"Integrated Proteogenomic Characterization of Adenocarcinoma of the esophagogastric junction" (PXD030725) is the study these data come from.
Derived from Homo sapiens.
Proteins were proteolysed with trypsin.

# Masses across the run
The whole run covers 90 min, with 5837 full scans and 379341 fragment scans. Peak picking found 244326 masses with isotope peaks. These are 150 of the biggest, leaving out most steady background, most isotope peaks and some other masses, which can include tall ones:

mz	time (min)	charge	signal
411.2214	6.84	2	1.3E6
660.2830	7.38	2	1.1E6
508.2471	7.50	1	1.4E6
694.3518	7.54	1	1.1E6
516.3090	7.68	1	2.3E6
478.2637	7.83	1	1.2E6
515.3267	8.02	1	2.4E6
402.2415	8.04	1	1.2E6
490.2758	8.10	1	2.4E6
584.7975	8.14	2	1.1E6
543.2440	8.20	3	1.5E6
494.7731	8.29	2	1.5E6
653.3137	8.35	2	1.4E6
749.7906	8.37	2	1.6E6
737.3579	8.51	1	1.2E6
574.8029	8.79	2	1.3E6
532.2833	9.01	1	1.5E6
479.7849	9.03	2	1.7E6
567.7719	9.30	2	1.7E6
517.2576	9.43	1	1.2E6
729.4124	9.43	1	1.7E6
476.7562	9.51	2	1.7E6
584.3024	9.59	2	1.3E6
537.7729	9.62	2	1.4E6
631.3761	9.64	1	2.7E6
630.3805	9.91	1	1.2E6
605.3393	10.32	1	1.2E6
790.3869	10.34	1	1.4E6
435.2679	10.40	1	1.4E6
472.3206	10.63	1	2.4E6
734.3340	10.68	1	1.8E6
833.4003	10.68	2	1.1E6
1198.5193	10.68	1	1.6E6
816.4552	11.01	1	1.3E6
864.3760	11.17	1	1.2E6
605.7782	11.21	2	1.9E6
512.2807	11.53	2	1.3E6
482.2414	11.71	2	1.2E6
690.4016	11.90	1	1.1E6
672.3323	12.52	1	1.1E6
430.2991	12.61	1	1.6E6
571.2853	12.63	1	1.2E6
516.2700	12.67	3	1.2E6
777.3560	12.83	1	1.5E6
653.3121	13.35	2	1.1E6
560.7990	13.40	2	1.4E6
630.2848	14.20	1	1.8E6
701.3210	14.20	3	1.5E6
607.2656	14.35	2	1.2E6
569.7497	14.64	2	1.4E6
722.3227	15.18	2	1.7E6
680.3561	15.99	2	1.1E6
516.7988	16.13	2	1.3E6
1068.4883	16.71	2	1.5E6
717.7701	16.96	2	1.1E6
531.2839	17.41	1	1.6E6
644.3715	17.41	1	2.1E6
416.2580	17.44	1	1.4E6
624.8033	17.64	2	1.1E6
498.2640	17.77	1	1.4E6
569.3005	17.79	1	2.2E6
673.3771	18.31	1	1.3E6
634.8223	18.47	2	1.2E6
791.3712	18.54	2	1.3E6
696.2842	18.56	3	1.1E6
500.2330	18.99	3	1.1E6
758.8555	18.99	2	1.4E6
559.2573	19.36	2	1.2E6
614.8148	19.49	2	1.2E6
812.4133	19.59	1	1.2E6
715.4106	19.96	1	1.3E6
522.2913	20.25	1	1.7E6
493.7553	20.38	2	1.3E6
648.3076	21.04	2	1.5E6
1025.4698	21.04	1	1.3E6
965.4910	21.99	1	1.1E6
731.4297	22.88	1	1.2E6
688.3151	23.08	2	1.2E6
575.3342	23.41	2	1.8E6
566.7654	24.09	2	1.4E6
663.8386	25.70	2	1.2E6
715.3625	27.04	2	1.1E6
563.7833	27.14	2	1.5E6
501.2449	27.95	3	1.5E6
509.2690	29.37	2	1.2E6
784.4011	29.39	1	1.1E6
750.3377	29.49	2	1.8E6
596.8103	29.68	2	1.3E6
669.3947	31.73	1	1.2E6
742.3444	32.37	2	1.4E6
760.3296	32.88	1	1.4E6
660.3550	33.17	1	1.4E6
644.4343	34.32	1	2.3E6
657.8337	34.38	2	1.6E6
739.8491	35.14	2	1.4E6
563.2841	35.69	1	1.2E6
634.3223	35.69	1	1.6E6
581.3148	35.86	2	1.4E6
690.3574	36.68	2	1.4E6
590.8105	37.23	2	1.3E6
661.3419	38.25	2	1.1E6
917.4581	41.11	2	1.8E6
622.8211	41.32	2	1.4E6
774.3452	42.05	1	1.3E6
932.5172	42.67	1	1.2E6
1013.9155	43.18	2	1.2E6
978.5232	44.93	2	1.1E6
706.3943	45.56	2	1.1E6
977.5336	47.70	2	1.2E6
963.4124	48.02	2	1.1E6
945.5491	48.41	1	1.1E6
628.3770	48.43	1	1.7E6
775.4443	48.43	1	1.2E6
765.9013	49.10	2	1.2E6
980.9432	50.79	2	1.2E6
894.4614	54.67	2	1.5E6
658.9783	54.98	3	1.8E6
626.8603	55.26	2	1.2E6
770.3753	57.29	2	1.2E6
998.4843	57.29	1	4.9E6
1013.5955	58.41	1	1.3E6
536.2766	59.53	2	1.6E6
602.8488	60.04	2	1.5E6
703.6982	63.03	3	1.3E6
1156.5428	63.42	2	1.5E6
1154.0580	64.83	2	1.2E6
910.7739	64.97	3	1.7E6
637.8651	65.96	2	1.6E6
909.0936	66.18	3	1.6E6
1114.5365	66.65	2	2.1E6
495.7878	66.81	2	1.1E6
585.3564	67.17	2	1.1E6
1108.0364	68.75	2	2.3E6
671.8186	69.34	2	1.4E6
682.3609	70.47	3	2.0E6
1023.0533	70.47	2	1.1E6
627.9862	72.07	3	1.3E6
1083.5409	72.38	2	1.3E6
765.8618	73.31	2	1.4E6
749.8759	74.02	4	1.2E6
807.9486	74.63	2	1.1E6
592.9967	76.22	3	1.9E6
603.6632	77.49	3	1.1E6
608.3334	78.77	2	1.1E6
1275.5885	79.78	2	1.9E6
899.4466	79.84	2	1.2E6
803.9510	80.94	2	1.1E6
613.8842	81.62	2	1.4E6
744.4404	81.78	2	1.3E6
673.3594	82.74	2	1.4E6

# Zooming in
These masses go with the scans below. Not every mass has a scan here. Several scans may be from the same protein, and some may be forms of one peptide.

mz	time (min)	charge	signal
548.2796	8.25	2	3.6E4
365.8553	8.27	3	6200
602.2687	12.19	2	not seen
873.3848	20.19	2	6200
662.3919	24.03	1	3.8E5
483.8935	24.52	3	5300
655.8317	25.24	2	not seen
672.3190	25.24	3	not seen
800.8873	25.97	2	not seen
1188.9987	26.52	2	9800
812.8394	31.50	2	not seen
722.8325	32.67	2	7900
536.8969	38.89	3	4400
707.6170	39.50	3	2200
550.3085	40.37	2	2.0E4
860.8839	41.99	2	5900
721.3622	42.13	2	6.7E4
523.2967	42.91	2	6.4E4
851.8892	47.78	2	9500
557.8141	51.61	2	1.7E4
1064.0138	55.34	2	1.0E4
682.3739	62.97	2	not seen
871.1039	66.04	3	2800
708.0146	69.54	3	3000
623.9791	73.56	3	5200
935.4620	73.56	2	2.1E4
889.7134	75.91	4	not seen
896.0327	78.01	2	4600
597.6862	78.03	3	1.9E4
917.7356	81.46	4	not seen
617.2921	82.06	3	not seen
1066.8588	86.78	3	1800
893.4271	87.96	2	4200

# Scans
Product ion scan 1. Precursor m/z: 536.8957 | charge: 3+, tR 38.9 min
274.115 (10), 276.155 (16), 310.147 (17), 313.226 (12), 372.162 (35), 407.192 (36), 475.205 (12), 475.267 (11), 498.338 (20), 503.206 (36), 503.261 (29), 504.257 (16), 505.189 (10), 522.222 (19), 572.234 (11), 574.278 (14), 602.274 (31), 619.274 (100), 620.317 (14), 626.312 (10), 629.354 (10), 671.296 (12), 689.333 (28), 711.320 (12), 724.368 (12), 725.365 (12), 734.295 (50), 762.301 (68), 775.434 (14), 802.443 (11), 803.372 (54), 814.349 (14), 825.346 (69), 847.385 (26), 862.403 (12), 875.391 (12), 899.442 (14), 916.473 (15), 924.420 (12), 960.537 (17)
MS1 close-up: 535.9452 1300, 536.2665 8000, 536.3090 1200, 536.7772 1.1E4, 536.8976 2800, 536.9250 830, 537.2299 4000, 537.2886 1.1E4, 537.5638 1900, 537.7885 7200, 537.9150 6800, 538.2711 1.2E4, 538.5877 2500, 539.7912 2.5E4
Interpretation: AYHMVC(+57.02)LDPDMEK (very strong, 99%)
Protein: Chromodomain-helicase-DNA-binding protein 4 (CHD4, Q14839)
What each peak is: y2+ 276.155; b3+ 372.162; y3+ 407.192; b4+ 503.206; y4-NH3+ 505.189; y4+ 522.222; a5+ 574.278; b5+ 602.274; y5+ 619.274; y6+ 734.295; b6+ 762.301; y7+ 847.385; b7+ 875.391

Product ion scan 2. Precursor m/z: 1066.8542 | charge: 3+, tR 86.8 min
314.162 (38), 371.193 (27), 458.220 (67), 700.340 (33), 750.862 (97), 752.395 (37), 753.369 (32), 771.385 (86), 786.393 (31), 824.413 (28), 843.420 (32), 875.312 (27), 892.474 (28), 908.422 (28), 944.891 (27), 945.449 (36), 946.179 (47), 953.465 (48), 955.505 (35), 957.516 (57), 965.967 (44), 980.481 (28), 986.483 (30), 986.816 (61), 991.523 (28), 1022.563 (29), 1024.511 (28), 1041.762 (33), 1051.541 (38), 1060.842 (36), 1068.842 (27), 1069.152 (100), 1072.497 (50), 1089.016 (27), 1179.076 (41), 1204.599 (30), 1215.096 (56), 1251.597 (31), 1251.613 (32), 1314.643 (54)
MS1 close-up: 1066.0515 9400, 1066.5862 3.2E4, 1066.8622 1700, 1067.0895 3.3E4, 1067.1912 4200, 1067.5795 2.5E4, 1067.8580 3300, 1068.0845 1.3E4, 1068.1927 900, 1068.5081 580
Interpretation: EIAGSLEAALTDVLEDAPAESPYC(+57.02)LLASHR (strong, 90%)
Protein: Conserved oligomeric Golgi complex subunit 2 (COG2, Q14746)
What each peak is: b4+ 371.193; b5+ 458.220; b7+ 700.340; y13++ 750.862; b8-H2O+ 753.369; b8+ 771.385; y14++ 786.393; b9-H2O+ 824.413; y16++ 908.422; b10+ 955.505; p-H2O+++ 1060.842; y21++ 1179.076; y24++ 1314.643

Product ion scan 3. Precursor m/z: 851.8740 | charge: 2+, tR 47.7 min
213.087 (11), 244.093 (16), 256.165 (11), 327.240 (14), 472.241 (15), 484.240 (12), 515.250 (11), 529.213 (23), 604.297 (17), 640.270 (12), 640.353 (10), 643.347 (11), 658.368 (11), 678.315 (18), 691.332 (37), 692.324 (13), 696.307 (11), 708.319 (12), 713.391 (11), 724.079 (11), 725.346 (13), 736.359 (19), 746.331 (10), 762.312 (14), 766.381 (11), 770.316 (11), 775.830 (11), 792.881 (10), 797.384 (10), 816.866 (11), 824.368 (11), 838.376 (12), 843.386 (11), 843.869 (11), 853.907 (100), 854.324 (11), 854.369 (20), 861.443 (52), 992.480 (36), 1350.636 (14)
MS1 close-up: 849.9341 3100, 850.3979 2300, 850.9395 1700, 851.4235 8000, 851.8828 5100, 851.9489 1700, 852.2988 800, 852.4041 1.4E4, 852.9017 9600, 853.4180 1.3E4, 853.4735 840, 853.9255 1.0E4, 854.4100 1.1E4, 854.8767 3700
Interpretation: GPDTLC(+57.02)FDKDEFMK (weak, 60%); or another sequence or form (weak, 40%)
Protein: Conserved oligomeric Golgi complex subunit 2 (COG2, Q14746), if the peptide is right
What each peak is: b5+ 484.240; y11-H2O++ 708.319; b13-NH3++ 770.316; y6+ 797.384

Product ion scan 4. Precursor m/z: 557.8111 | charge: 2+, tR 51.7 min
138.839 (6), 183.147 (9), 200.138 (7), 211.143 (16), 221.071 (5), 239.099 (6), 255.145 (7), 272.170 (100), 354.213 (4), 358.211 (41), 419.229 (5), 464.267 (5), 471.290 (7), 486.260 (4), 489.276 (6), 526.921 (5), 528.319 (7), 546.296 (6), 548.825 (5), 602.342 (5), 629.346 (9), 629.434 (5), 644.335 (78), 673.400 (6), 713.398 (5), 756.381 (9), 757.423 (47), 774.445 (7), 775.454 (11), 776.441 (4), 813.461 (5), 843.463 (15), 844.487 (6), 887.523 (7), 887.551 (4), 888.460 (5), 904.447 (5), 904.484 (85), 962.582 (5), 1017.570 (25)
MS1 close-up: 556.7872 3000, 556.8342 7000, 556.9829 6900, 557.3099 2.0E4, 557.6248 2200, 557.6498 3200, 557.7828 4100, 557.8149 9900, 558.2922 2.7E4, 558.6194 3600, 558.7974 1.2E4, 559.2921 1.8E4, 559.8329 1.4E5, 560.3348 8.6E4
Interpretation: PIFLGTVDPR (very strong, 99%)
Protein: Alanine--tRNA ligase, mitochondrial (AARS2, Q5JTZ9)
What each peak is: a2+ 183.147; b2+ 211.143; y2-NH3+ 255.145; y2+ 272.170; b3+ 358.211; FLGT internal 419.229; b4+ 471.290; y4+ 486.260; b5+ 528.319; y6+ 644.335; y7+ 757.423; b8+ 843.463; y8+ 904.484; y9+ 1017.570

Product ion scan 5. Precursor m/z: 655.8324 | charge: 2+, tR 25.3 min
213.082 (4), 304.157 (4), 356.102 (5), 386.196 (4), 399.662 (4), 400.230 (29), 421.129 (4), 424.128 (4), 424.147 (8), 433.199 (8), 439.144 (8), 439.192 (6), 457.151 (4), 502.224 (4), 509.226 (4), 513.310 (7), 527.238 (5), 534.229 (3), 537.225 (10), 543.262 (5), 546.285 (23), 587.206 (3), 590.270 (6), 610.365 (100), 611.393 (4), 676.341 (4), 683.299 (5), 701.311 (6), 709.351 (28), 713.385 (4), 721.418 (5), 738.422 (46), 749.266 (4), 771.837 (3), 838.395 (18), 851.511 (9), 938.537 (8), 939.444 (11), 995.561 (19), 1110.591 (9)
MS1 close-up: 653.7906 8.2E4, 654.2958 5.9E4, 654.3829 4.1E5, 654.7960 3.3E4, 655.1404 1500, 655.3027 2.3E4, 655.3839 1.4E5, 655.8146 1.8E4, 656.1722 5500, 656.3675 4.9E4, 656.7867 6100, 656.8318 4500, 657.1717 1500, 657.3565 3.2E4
Interpretation: EADGSLQPLPQR (very strong, 99%)
Protein: Alanine--tRNA ligase, mitochondrial (AARS2, Q5JTZ9)
What each peak is: y3+ 400.230; y4+ 513.310; y5+ 610.365; b7-H2O+ 683.299; b7+ 701.311; y6+ 738.422; y7+ 851.511; y8+ 938.537; y9+ 995.561; y10+ 1110.591

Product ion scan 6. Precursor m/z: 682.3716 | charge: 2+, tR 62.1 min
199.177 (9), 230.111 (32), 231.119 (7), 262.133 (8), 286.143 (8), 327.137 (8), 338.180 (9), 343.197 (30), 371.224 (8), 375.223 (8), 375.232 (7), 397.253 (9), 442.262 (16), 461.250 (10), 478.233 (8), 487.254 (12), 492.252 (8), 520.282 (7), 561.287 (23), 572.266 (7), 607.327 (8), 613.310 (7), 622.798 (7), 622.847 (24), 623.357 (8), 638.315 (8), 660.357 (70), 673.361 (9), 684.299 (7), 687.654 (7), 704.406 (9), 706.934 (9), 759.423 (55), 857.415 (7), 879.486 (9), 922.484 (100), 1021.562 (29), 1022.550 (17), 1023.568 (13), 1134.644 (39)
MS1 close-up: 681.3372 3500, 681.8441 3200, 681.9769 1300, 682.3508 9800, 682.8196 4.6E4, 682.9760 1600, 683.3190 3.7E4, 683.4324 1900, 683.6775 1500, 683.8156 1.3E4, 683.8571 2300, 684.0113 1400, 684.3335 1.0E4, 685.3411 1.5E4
Interpretation: TQLVYVVADLDK (very strong, 99%)
Protein: Conserved oligomeric Golgi complex subunit 2 (COG2, Q14746)
What each peak is: b2+ 230.111; b3+ 343.197; y3+ 375.223; b4+ 442.262; y5+ 561.287; y11-H2O++ 622.847; y6+ 660.357; p-H2O++ 673.361; b6+ 704.406; y7+ 759.423; y8+ 922.484; y9+ 1021.562; y10+ 1134.644

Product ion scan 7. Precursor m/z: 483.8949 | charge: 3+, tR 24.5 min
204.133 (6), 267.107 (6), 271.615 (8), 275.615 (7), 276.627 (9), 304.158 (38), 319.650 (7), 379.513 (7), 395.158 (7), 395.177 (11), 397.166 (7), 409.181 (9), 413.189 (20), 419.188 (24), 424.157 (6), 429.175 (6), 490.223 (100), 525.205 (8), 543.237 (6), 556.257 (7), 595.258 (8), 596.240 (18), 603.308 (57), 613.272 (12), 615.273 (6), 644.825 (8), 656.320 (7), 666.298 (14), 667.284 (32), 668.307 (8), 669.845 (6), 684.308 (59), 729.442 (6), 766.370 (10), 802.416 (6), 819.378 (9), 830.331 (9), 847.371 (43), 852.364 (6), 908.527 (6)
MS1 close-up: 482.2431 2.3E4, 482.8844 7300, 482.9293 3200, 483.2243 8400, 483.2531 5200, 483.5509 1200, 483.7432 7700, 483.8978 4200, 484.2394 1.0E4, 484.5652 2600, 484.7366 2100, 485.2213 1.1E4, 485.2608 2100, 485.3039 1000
Interpretation: QFHEAAYLADER (very strong, 99%)
Protein: Anion exchange protein 2 (SLC4A2, P04920)
What each peak is: HE internal 267.107; y2+ 304.158; b3-H2O+ 395.177; HEAA internal 409.181; b3+ 413.189; y3+ 419.188; y4+ 490.223; b4-NH3+ 525.205; b5-H2O+ 595.258; b5-NH3+ 596.240; y5+ 603.308; b5+ 613.272; b6-H2O+ 666.298; b6-NH3+ 667.284; b6+ 684.308; y6+ 766.370; a7+ 819.378; b7+ 847.371

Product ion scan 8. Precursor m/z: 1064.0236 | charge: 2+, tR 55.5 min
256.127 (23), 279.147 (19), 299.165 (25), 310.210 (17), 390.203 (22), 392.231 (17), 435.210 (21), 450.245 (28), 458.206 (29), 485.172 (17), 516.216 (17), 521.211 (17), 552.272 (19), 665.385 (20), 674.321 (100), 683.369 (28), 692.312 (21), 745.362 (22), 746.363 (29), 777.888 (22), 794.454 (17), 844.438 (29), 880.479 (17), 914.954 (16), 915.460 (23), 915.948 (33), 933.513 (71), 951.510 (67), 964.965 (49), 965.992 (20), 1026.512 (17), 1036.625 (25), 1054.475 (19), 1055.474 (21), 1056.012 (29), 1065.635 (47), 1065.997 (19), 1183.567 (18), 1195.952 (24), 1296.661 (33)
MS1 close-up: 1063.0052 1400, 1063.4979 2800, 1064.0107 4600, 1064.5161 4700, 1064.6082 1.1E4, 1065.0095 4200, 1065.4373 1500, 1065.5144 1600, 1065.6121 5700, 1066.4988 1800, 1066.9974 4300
Interpretation: AQVC(+57.02)GGFILHEAVAPEC(+57.02)LR (strong, 90%)
Protein: Alanine--tRNA ligase, mitochondrial (AARS2, Q5JTZ9)
What each peak is: b3+ 299.165; b5+ 516.216; y5+ 674.321; y6+ 745.362; y13++ 777.888; y7+ 844.438; y16++ 914.954; y8+ 915.460; y9-H2O+ 1026.512

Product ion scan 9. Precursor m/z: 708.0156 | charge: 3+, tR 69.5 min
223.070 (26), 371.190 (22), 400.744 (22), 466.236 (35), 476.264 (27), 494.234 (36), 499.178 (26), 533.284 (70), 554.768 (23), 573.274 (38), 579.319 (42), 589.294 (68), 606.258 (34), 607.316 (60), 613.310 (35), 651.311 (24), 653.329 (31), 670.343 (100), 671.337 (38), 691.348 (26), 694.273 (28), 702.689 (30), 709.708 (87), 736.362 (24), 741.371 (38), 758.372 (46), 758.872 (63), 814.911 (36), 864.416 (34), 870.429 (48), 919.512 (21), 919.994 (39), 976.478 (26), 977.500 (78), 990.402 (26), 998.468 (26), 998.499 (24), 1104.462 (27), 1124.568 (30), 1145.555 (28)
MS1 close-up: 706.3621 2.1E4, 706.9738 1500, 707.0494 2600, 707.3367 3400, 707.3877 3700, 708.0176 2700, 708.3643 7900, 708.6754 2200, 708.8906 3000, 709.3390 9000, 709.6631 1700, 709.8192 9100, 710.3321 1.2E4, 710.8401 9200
Interpretation: GLDAHLEQIFQEAHGMVAR (very strong, 99%)
Protein: Spectrin beta chain, erythrocytic (SPTB, P11277)
What each peak is: y7++ 371.190; a5+ 466.236; y4+ 476.264; b5+ 494.234; y5+ 533.284; y10++ 573.274; a6+ 579.319; b6+ 607.316; y6-NH3+ 653.329; y6+ 670.343; b12++ 691.348; b7+ 736.362; y7+ 741.371; y13++ 758.372; y13++ isotope 758.872; y14++ 814.911; b8+ 864.416; y8+ 870.429; y17++ 976.478; b9+ 977.500; y9+ 998.468; b10+ 1124.568; y10+ 1145.555

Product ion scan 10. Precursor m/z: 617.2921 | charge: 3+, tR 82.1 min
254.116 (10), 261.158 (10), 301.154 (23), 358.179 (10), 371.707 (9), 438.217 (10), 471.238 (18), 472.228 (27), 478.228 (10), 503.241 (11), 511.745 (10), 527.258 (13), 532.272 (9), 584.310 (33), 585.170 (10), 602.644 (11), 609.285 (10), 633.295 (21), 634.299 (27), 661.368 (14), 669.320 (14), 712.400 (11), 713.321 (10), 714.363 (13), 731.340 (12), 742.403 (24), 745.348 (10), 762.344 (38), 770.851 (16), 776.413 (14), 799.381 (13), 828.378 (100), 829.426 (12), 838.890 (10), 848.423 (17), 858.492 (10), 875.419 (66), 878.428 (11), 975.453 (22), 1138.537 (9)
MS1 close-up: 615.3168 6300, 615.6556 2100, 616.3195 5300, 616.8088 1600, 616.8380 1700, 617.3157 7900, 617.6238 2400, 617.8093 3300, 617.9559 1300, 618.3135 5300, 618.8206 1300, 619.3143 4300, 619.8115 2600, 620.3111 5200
Interpretation: M(+15.99)LD(-18.01)LLEDFLEHEGYK (very weak, 25%); or M(+15.99)LDLLED(-18.01)FLEHEGYK (very weak, 10%); or another sequence or form (moderate, 65%)
The peaks do not settle the modification site.
Protein: Chromodomain-helicase-DNA-binding protein 4 (CHD4, Q14839), if the peptide is right
What each peak is (top candidate): FL internal 261.158; y7++ 438.217; y4-H2O+ 478.228; y8-NH3++ 503.241; y8++ 511.745; FLEH internal 527.258; b5+ 584.310; y5+ 633.295; y6+ 762.344; b13++ 770.851; b7+ 828.378; y7+ 875.419; b8+ 975.453

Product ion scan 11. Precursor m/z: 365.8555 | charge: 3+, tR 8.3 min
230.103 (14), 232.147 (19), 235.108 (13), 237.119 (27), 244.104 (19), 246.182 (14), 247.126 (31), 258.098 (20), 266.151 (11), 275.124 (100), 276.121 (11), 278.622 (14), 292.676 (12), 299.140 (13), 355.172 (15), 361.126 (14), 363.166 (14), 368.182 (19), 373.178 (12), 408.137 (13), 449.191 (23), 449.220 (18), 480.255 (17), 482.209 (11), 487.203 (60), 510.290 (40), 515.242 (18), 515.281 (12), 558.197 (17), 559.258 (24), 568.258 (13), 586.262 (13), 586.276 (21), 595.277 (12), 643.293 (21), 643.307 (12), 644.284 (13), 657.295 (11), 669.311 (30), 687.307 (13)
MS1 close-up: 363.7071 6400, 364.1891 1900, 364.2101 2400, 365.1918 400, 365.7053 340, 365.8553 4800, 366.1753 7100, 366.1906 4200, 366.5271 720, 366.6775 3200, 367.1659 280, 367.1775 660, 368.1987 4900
Interpretation: HHPDVTYVK (very strong, 98%)
Protein: Anion exchange protein 2 (SLC4A2, P04920)
What each peak is: b4++ 244.104; y2+ 246.182; a2+ 247.126; b2+ 275.124; b4+ 487.203; y4+ 510.290; b5-H2O+ 568.258; b5+ 586.276; b6-H2O+ 669.311

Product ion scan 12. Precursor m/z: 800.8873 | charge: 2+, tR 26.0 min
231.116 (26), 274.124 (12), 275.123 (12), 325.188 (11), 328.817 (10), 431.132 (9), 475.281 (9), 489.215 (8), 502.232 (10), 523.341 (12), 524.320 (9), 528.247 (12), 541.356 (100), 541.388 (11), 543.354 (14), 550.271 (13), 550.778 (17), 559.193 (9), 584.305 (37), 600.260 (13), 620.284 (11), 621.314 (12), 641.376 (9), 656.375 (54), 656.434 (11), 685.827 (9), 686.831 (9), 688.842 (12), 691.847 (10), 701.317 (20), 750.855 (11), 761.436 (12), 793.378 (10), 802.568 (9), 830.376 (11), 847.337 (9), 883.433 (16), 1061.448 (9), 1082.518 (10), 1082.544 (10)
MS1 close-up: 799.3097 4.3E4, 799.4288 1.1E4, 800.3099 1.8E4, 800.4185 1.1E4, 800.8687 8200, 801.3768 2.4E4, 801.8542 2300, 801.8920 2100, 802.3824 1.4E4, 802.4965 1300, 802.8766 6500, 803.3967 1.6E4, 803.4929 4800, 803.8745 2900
Interpretation: MVEAAGAAEDDPLRR (very strong, 99%)
Protein: Anion exchange protein 2 (SLC4A2, P04920)
What each peak is: b2+ 231.116; b5+ 502.232; y4-H2O+ 523.341; y4-NH3+ 524.320; y4+ 541.356; y10++ 550.271; y12++ 621.314; y5+ 656.375; y13++ 685.827; b8+ 701.317; b9+ 830.376; y7-NH3+ 883.433; y10-NH3+ 1082.518

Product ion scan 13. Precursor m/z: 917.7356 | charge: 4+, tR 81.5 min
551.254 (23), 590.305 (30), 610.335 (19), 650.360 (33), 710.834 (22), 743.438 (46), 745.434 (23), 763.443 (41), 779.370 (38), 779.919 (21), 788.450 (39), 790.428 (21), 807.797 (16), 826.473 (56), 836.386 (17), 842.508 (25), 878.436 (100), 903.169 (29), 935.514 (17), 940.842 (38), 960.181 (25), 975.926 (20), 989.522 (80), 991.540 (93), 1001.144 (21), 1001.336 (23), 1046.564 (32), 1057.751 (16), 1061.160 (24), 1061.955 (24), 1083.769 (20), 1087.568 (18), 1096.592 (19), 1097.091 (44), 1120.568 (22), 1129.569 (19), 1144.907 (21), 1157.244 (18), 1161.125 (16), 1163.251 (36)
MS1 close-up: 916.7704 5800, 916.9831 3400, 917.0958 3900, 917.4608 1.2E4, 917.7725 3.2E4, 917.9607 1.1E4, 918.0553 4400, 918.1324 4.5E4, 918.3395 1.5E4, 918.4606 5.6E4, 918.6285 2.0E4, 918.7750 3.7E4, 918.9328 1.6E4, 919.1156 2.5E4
Interpretation: TLAHGAVLLDLDQQTLPGVAHQVVEQMVISDQIK as its M+1 isotope (very weak, 30%); or TLAHGAVLLDLDQQ(+0.98)TLPGVAHQVVEQMVISDQIK (very weak, 15%); or TLAHGAVLLDLDQ(+0.98)QTLPGVAHQVVEQMVISDQIK (very weak, 10%); or another sequence or form (weak, 45%)
Protein: Anion exchange protein 2 (SLC4A2, P04920), if the peptide is right
What each peak is (top candidate): PGVAHQ internal 590.305; b12++ 610.335; b7+ 650.360; b8-H2O+ 745.434; b8+ 763.443; b15-H2O++ 779.919; y18++ 989.522; y20++ 1096.592; y20++ isotope 1097.091

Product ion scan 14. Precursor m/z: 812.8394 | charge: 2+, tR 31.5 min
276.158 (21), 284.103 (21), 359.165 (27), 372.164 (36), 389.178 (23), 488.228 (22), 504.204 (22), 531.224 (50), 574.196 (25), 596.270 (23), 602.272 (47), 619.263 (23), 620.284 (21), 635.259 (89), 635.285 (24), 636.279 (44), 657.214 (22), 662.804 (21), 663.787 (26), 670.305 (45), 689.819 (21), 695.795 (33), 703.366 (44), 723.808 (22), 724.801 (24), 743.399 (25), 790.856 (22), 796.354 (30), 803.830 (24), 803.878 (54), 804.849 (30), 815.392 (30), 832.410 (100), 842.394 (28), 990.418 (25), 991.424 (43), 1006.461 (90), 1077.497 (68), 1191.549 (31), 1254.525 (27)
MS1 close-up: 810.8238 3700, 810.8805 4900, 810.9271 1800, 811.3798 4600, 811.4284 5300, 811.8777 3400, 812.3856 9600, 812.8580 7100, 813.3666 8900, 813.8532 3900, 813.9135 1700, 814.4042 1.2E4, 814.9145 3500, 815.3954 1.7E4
Against scan 1, the neutral mass is about 16.00 Da heavier. Shared peaks include scan 1's b3+, b5+ and y2+. Shifted by that mass: that scan's y5+ to 635.259.
Interpretation: AYHMVC(+57.02)LDPDM(+15.99)EK (strong, 90%)
Protein: Chromodomain-helicase-DNA-binding protein 4 (CHD4, Q14839)
What each peak is: y2+ 276.158; b3+ 372.164; b5+ 602.272; y5+ 635.259; y11++ 695.795; p-H2O++ 803.830; b8+ 990.418

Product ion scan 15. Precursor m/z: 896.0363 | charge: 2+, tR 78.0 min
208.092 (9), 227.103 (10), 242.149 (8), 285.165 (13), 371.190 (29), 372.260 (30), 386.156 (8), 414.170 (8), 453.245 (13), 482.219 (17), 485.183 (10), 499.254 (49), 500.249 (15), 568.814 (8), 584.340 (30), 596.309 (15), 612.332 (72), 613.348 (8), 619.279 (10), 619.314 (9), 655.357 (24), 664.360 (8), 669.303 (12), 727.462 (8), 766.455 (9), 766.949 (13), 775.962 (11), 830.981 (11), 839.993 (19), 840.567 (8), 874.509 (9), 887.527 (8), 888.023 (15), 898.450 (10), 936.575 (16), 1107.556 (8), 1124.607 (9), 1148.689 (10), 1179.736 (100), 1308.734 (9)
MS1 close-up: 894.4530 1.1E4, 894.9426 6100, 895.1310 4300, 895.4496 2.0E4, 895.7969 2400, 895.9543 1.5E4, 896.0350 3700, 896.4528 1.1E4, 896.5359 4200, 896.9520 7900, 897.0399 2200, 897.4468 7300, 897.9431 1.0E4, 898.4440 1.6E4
Interpretation: LQEQLPELLEIIKPK (very strong, 99%)
Protein: Conserved oligomeric Golgi complex subunit 2 (COG2, Q14746)
What each peak is: PE internal 227.103; b2+ 242.149; b3+ 371.190; y3+ 372.260; b4-NH3+ 482.219; b4+ 499.254; a5+ 584.340; b5+ 612.332; y6+ 727.462; y13-H2O++ 766.455; y13-NH3++ 766.949; y14-NH3++ 830.981; y7+ 840.567; p-NH3++ 887.527; p-NH3++ isotope 888.023; y10+ 1179.736

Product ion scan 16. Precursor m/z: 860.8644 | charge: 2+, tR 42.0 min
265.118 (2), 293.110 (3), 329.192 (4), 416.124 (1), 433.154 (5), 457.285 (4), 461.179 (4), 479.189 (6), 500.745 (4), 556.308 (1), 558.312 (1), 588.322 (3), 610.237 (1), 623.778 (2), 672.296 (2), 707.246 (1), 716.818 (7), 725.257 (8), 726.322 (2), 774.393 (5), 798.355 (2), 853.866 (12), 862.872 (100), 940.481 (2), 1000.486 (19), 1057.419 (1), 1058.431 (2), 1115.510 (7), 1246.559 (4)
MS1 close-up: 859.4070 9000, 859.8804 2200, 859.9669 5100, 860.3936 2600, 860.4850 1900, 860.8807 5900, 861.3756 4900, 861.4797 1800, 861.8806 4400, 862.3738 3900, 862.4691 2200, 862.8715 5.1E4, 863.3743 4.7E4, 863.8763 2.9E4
Interpretation: AAYLNMSEDPSHPSMA (weak, 60%); or another sequence or form (weak, 40%)
Protein: Chromodomain-helicase-DNA-binding protein 4 (CHD4, Q14839), if the peptide is right
What each peak is: y7+ 726.322; y10+ 1057.419; y10+ isotope 1058.431

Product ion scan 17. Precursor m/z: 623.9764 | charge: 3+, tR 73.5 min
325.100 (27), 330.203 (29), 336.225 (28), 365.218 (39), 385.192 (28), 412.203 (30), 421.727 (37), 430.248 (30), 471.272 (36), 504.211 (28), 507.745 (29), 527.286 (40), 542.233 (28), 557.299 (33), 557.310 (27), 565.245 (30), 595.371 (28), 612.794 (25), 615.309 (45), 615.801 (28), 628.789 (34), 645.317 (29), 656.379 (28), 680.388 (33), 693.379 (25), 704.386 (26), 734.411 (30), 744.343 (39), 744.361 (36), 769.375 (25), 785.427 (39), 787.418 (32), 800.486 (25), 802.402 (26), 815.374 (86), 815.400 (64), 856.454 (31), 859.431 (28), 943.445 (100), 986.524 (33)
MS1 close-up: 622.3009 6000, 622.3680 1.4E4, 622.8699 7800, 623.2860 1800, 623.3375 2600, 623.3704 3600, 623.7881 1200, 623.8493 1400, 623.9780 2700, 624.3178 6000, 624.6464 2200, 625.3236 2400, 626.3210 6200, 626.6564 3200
Interpretation: ALLQMVEAAGAAEDDPLR (strong, 90%)
Protein: Anion exchange protein 2 (SLC4A2, P04920)
What each peak is: y10++ 507.745; b5+ 557.310; y5+ 615.309; b6+ 656.379; b7+ 785.427; b8+ 856.454; y9+ 943.445

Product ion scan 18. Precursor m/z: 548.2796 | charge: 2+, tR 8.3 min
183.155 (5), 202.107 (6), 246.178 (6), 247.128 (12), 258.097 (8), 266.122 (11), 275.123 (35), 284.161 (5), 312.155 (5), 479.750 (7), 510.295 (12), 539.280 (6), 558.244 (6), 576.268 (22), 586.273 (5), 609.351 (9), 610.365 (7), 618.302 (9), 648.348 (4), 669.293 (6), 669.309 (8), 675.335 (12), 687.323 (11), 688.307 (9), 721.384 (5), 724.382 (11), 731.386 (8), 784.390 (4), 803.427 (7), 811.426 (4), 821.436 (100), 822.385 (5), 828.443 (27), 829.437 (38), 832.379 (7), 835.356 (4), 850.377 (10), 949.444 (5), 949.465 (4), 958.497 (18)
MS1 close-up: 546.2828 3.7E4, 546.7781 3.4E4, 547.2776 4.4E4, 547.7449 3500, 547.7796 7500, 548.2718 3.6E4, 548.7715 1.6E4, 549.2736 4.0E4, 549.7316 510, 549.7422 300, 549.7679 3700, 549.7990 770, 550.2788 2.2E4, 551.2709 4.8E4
Same neutral mass as scan 11, at another charge and at about the same time. The peaks in common include that scan's b2+, b5+, y2+ and y4+.
Interpretation: HHPDVTYVK (very strong, 99%)
Protein: Anion exchange protein 2 (SLC4A2, P04920)
What each peak is: y2+ 246.178; a2+ 247.128; b2+ 275.123; PDV internal 312.155; y8++ 479.750; y4+ 510.295; p-H2O++ 539.280; b5+ 586.273; y5+ 609.351; b6-H2O+ 669.309; PDVTYV internal 675.335; b6+ 687.323; y6+ 724.382; y7-H2O+ 803.427; y7+ 821.436; a7+ 822.385; b7-H2O+ 832.379; b7+ 850.377; b8+ 949.444; y8+ 958.497

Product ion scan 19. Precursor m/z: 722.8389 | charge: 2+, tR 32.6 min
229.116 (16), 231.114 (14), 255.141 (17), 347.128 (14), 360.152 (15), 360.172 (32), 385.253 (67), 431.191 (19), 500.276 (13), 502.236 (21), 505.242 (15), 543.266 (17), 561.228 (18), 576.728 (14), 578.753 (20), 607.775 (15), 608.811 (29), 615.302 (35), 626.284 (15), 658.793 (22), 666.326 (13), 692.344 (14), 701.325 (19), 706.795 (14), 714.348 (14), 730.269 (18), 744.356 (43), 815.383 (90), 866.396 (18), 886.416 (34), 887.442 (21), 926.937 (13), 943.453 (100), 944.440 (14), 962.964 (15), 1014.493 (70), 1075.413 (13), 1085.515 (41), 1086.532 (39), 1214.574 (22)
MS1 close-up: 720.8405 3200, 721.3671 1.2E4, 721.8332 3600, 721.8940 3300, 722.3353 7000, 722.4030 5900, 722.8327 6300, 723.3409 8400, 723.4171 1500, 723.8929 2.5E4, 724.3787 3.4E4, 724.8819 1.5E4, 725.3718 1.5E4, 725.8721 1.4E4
Against scan 12, this peptide measures about 156.10 Da lighter. The peaks in common include that scan's b2+, b5+ and b8+. Shifted by that mass, divided by the ion's charge: that scan's y4+ to 385.253 (y3+ here), y5+ to 500.276 (y4+ here), y12++ to 543.266 (y11++ here), y13++ to 607.775 (y12++ here).
Interpretation: MVEAAGAAEDDPLR (very strong, 99%)
Protein: Anion exchange protein 2 (SLC4A2, P04920)
What each peak is: VE internal 229.116; b2+ 231.114; b3+ 360.152; y3+ 385.253; b4+ 431.191; y4+ 500.276; b5+ 502.236; y11++ 543.266; y12++ 607.775; y5+ 615.302; b8+ 701.325; y6+ 744.356; y7+ 815.383; y8+ 886.416; y9+ 943.453; y10+ 1014.493; y11+ 1085.515; y12+ 1214.574

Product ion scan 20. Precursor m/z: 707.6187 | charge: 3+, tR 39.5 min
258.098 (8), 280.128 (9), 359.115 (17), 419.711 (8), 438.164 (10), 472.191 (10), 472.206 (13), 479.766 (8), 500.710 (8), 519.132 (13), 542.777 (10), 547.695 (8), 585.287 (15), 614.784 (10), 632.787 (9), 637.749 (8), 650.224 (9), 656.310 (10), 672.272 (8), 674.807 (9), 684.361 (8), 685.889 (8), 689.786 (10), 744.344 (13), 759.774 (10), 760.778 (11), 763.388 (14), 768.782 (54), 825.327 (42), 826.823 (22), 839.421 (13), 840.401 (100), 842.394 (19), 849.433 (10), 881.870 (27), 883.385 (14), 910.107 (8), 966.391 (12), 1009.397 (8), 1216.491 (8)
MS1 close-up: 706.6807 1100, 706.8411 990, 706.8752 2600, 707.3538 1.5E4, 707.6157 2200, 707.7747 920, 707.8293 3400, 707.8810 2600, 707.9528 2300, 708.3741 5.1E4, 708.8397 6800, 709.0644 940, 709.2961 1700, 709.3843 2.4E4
Interpretation: DGGELLC(+57.02)C(+57.02)DTC(+57.02)PSSYHIH (strong, 90%)
Protein: Chromodomain-helicase-DNA-binding protein 4 (CHD4, Q14839)
What each peak is: b4+ 359.115; b5+ 472.206; y8++ 500.710; b6+ 585.287; y5+ 656.310; y12-H2O++ 759.774; y12++ 768.782; y13++ 825.327; y7+ 840.401; y14++ 881.870; y10+ 1216.491

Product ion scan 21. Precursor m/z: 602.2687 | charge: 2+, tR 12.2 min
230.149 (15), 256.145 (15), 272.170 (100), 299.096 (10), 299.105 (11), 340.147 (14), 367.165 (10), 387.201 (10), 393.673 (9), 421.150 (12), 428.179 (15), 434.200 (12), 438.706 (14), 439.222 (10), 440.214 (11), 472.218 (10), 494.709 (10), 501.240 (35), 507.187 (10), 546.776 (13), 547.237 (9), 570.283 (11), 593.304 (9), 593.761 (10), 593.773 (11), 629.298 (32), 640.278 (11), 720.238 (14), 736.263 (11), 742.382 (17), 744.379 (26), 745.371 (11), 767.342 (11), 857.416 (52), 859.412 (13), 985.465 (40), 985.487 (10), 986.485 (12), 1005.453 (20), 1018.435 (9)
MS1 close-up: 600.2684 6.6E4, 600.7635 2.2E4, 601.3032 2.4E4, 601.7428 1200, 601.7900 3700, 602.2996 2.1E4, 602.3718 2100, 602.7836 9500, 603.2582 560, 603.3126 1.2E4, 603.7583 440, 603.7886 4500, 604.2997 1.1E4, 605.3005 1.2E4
Interpretation: W(+31.99)QDIQNDPR (strong, 90%)
Protein: Chromodomain-helicase-DNA-binding protein 4 (CHD4, Q14839) (or a close relative)
What each peak is: y2+ 272.170; y3+ 387.201; y4+ 501.240; p-NH3++ 593.761; y5+ 629.298; y6+ 742.382; y7+ 857.416; y8+ 985.465

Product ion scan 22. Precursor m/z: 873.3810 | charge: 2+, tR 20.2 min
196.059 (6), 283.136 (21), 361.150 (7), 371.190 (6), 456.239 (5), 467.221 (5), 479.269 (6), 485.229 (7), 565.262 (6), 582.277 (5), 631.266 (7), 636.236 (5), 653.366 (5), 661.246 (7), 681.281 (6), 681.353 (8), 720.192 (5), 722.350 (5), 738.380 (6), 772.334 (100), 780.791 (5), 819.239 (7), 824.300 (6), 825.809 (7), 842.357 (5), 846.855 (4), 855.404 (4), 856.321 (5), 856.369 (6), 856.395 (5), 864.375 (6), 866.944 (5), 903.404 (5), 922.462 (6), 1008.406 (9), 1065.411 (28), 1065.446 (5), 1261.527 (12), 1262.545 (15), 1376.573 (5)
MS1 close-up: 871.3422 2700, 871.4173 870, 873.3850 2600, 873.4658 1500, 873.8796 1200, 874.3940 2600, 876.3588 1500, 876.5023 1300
Interpretation: TTPANPVGPSGGMSDDDK (strong, 90%)
Protein: Conserved oligomeric Golgi complex subunit 2 (COG2, Q14746)
What each peak is: PAN internal 283.136; b4+ 371.190; b5-H2O+ 467.221; b5+ 485.229; b6-NH3+ 565.262; b6+ 582.277; y13++ 631.266; b7+ 681.353; b8+ 738.380; y16++ 772.334; y8+ 824.300; p-H2O++ 864.375; b10+ 922.462; y10+ 1008.406; y11+ 1065.411; y13+ 1261.527

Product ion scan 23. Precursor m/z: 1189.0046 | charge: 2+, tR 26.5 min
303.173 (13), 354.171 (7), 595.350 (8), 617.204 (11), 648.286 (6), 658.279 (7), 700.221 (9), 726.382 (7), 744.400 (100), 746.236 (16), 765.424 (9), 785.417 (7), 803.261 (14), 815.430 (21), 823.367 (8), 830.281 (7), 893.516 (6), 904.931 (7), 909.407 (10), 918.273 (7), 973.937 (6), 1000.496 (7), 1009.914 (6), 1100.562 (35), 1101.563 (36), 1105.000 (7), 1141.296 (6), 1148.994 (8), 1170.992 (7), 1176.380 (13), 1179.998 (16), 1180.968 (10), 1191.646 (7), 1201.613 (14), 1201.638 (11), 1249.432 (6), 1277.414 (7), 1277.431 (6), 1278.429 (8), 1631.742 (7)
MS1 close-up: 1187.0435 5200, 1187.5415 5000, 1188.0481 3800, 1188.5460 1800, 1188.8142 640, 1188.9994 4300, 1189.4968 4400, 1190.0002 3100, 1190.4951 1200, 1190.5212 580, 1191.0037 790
Interpretation: DADEEGEGDEETPTSAPGSSLAGR (strong, 90%)
Protein: Guanine nucleotide-binding protein-like 1 (GNL1, P36915)
What each peak is: y3+ 303.173; b6+ 617.204; y8-H2O+ 726.382; y8+ 744.400; b7+ 746.236; b8+ 803.261; y9+ 815.430; y19++ 909.407; y20++ 973.937; y12+ 1100.562; y12+ isotope 1101.563; b11+ 1176.380; p-H2O++ 1179.998; y13+ 1201.613; a12+ 1249.432; b12+ 1277.431; b12+ isotope 1278.429; y17+ 1631.742

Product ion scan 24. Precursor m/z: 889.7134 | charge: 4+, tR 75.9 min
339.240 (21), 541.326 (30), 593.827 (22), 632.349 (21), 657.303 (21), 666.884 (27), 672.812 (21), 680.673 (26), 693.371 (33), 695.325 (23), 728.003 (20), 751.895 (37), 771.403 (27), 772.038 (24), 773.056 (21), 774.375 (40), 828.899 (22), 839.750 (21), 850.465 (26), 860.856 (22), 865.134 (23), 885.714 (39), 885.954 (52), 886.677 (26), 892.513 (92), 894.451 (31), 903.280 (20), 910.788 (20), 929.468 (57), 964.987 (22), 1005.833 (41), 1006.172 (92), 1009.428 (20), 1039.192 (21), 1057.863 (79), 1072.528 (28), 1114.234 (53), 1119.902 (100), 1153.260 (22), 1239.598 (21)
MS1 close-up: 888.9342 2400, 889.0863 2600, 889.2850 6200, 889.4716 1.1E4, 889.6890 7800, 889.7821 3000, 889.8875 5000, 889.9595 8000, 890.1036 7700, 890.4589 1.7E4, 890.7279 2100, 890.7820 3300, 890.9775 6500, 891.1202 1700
Interpretation: VVSVGVPVAHALDPASQAALQTSVELC(+57.02)C(+57.02)GTHLLR (weak, 60%); or another sequence or form (weak, 40%)
Protein: Alanine--tRNA ligase, mitochondrial (AARS2, Q5JTZ9), if the peptide is right
What each peak is: b6+ 541.326; y21+++ 771.403; y14-NH3++ 828.899; y16++ 929.468; y17++ 964.987; y28+++ 1005.833; y28+++ isotope 1006.172; y30+++ 1057.863; y19++ 1072.528; y32+++ 1119.902

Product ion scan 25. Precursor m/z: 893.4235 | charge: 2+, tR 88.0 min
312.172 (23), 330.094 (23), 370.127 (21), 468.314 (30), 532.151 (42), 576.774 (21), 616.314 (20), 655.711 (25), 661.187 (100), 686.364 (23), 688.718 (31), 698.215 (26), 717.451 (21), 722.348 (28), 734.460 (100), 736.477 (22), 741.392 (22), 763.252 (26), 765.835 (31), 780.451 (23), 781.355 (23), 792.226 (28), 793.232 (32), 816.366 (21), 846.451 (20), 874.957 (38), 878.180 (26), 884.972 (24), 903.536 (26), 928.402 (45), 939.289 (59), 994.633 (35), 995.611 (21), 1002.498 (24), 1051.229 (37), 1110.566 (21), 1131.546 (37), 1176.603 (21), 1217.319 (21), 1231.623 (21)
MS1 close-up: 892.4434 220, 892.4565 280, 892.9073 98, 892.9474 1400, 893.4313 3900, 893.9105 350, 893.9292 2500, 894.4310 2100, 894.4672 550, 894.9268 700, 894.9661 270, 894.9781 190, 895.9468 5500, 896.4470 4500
Interpretation: C(+39.99)WSDEMFLPLLVHR (weak, 60%); or another sequence or form (weak, 40%)
Protein: Conserved oligomeric Golgi complex subunit 2 (COG2, Q14746), if the peptide is right
What each peak is: y2+ 312.172; b2+ 330.094; b4+ 532.151; b5+ 661.187; y6-NH3+ 717.451; y6+ 734.460; b6+ 792.226; b7+ 939.289; y8+ 994.633

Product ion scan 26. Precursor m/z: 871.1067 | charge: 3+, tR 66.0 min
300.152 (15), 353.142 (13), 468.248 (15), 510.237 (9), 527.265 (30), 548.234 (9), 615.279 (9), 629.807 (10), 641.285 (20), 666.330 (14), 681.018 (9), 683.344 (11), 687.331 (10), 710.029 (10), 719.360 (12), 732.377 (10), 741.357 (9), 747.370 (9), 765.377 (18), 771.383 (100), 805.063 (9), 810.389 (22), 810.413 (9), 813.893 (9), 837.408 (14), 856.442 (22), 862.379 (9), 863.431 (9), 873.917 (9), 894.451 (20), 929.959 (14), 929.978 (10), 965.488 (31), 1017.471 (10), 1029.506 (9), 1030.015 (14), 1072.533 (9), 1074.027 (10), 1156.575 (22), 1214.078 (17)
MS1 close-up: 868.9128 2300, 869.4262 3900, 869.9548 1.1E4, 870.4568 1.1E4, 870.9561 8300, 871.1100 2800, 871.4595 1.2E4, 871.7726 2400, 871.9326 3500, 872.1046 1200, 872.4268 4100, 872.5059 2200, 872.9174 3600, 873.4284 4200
Interpretation: ALDPASQAALQTSVELC(+57.02)C(+57.02)GTHLLR (strong, 90%)
Protein: Alanine--tRNA ligase, mitochondrial (AARS2, Q5JTZ9)
What each peak is: b3+ 300.152; b5+ 468.248; y10++ 629.807; b7+ 683.344; y21+++ 771.383; y14++ 837.408; y7+ 856.442; y19++ 1072.533; y21++ 1156.575; y22++ 1214.078

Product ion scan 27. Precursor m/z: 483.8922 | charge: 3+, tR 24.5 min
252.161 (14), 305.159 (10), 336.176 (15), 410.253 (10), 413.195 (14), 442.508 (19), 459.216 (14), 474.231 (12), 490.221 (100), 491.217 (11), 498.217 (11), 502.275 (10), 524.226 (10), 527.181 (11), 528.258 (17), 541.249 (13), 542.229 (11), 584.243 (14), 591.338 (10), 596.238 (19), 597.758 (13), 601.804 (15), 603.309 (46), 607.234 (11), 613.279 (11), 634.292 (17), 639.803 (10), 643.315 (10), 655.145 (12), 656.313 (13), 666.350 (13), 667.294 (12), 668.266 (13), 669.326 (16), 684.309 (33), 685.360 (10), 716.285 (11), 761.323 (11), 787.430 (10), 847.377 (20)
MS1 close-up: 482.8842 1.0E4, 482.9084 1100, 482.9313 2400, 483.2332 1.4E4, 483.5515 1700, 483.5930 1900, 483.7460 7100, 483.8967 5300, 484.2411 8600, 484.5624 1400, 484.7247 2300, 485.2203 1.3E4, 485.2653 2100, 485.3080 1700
The same precursor as scan 7 and at about the same time. The peaks in common include scan 7's b3+, b5+, b6+, b7+, y4+ and y5+.
Interpretation: QFHEAAYLADER (very strong, 99%)
Protein: Anion exchange protein 2 (SLC4A2, P04920)
What each peak is: b3+ 413.195; y4+ 490.221; b4-H2O+ 524.226; b4+ 542.229; b5-NH3+ 596.238; y5+ 603.309; b5+ 613.279; a6+ 656.313; b6-NH3+ 667.294; b6+ 684.309; b7+ 847.377

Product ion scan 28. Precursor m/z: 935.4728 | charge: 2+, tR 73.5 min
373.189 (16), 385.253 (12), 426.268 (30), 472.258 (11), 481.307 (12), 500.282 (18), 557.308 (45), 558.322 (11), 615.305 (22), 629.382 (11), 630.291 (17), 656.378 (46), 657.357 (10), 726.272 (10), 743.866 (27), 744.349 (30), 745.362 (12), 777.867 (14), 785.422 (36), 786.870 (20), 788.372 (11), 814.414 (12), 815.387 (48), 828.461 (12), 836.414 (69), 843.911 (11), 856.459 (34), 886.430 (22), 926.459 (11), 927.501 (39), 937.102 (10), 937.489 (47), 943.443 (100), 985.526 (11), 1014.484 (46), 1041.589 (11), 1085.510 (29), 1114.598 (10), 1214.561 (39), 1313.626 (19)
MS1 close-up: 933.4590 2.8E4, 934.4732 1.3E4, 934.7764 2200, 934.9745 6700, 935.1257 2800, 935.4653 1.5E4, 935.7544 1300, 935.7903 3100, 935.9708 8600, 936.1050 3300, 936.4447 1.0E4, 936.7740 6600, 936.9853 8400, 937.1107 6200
Same neutral mass as scan 17, at another charge and at about the same time. Shared peaks include that scan's b5+, b6+, b7+, b8+, y5+ and y9+.
Interpretation: ALLQMVEAAGAAEDDPLR (very strong, 99%)
Protein: Anion exchange protein 2 (SLC4A2, P04920)
What each peak is: LQM internal 373.189; y3+ 385.253; b4+ 426.268; LQMV internal 472.258; y4+ 500.282; b5+ 557.308; y5+ 615.305; b6+ 656.378; y6+ 744.349; y15-H2O++ 777.867; b7+ 785.422; y15++ 786.870; y7+ 815.387; a8+ 828.461; b8+ 856.459; y8+ 886.430; p-H2O++ 926.459; b9+ 927.501; y9+ 943.443; y10+ 1014.484; y11+ 1085.510; y12+ 1214.561; y13+ 1313.626

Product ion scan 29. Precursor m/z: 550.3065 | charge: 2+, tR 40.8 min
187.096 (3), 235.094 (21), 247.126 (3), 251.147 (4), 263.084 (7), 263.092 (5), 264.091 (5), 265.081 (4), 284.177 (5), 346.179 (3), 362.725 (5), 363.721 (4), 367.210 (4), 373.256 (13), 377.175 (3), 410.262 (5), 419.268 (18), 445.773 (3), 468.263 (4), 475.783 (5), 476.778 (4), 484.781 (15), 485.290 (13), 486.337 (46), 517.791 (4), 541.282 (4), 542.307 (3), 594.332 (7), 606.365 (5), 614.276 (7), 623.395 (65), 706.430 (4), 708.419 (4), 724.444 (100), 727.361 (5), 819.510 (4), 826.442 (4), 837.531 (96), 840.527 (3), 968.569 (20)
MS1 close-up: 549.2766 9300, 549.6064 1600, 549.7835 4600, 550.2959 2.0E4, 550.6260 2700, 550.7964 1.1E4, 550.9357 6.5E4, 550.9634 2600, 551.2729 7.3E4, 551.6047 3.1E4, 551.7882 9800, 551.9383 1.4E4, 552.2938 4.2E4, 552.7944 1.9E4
Interpretation: MMLTHLVVR (very strong, 99%)
Protein: Chromodomain-helicase-DNA-binding protein 4 (CHD4, Q14839) (or a close relative)
What each peak is: a2+ 235.094; HL internal 251.147; b2+ 263.092; MLT internal 346.179; y6++ 362.725; y3+ 373.256; y7-H2O++ 410.262; y7++ 419.268; y8-H2O++ 475.783; y8++ 484.781; y4+ 486.337; y5-NH3+ 606.365; b5+ 614.276; y5+ 623.395; y6-H2O+ 706.430; y6+ 724.444; b6+ 727.361; y7-H2O+ 819.510; b7+ 826.442; y7+ 837.531; y8+ 968.569

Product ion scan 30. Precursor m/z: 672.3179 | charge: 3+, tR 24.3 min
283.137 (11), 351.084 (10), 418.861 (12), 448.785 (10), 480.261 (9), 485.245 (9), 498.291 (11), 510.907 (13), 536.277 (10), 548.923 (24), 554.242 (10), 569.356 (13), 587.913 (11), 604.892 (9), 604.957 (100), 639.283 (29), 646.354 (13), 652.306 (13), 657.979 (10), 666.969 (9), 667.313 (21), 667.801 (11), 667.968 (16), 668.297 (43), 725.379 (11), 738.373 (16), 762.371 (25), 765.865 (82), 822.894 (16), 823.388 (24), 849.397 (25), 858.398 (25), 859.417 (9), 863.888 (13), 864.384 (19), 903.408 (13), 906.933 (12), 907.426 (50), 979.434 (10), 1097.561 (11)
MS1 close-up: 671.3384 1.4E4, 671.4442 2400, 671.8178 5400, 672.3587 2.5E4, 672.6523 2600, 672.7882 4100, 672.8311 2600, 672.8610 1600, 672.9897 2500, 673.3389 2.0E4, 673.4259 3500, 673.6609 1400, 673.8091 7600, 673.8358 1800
Against scan 22, this peptide measures about 269.18 Da heavier. The peaks in common include that scan's b8+. Shifted by that mass, divided by the ion's charge: that scan's y13++ to 765.865 (y15++ here), y16++ to 906.933 (y18++ here).
Interpretation: TTPANPVGPSGGMSDDDKIR (strong, 90%)
Protein: Conserved oligomeric Golgi complex subunit 2 (COG2, Q14746)
What each peak is: y18+++ 604.957; y12++ 639.283; y5+ 646.354; y13++ 667.801; b8+ 738.373; y15++ 765.865; y16++ 822.894; y17-H2O++ 849.397; y17++ 858.398; b18++ 864.384; y18++ 906.933; y8+ 979.434

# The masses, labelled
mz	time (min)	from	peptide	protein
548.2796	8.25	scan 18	HHPDVTYVK	SLC4A2
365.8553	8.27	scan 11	HHPDVTYVK	SLC4A2
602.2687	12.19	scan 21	W(+31.99)QDIQNDPR	CHD4 (or a close relative)
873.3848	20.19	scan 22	TTPANPVGPSGGMSDDDK	COG2
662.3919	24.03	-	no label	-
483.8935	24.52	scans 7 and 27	QFHEAAYLADER	SLC4A2
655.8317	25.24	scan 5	EADGSLQPLPQR	AARS2
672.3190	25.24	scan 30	TTPANPVGPSGGMSDDDKIR	COG2
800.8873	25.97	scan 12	MVEAAGAAEDDPLRR	SLC4A2
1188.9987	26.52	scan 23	DADEEGEGDEETPTSAPGSSLAGR	GNL1
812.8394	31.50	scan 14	AYHMVC(+57.02)LDPDM(+15.99)EK	CHD4
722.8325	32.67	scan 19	MVEAAGAAEDDPLR	SLC4A2
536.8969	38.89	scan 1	AYHMVC(+57.02)LDPDMEK	CHD4
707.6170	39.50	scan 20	DGGELLC(+57.02)C(+57.02)DTC(+57.02)PSSYHIH	CHD4
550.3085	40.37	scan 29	MMLTHLVVR	CHD4 (or a close relative)
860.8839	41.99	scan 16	AAYLNMSEDPSHPSMA (uncertain)	CHD4, if the peptide is right
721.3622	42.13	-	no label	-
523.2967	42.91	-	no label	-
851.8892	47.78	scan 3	GPDTLC(+57.02)FDKDEFMK (uncertain)	COG2, if the peptide is right
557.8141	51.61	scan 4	PIFLGTVDPR	AARS2
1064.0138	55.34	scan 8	AQVC(+57.02)GGFILHEAVAPEC(+57.02)LR	AARS2
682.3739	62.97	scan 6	TQLVYVVADLDK	COG2
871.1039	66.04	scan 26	ALDPASQAALQTSVELC(+57.02)C(+57.02)GTHLLR	AARS2
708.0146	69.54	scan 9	GLDAHLEQIFQEAHGMVAR	SPTB
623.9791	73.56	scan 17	ALLQMVEAAGAAEDDPLR	SLC4A2
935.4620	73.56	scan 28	ALLQMVEAAGAAEDDPLR	SLC4A2
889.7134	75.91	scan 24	VVSVGVPVAHALDPASQAALQTSVELC(+57.02)C(+57.02)GTHLLR (uncertain)	AARS2, if the peptide is right
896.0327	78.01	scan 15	LQEQLPELLEIIKPK	COG2
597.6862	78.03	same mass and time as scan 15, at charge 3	LQEQLPELLEIIKPK	COG2
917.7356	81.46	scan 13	TLAHGAVLLDLDQQTLPGVAHQVVEQMVISDQIK as its M+1 isotope (only a guess)	SLC4A2, if the peptide is right
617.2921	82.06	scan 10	M(+15.99)LD(-18.01)LLEDFLEHEGYK (only a guess)	CHD4, if the peptide is right
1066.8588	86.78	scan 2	EIAGSLEAALTDVLEDAPAESPYC(+57.02)LLASHR	COG2
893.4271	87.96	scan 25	C(+39.99)WSDEMFLPLLVHR (uncertain)	COG2, if the peptide is right

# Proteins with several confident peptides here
- Scans 1, 14, 20, 21 and 29: 4 peptides of Chromodomain-helicase-DNA-binding protein 4 (CHD4, Q14839). These scans cover residues 391-403, 457-474, 1192-1200 and 1749-1757 of its 1912 residues. 2 of the peptides could also come from a close relative. Scans 10 and 16 may belong here too.
- Scans 2, 6, 15, 22 and 30: 5 peptides of Conserved oligomeric Golgi complex subunit 2 (COG2, Q14746). These scans cover residues 392-421, 511-537 and 673-692 of its 738 residues. Scans 3 and 25 may belong here too.
- Scans 4, 5, 8 and 26: 4 peptides of Alanine--tRNA ligase, mitochondrial (AARS2, Q5JTZ9). These scans cover residues 84-93, 251-262, 593-611 and 733-756 of its 985 residues. Scan 24 may belong here too.
- Scans 7, 11, 12, 17, 18, 19, 27 and 28: 5 peptides of Anion exchange protein 2 (SLC4A2, P04920). These scans cover residues 584-595, 659-677 and 1148-1156 of its 1241 residues. Scan 13 may belong here too.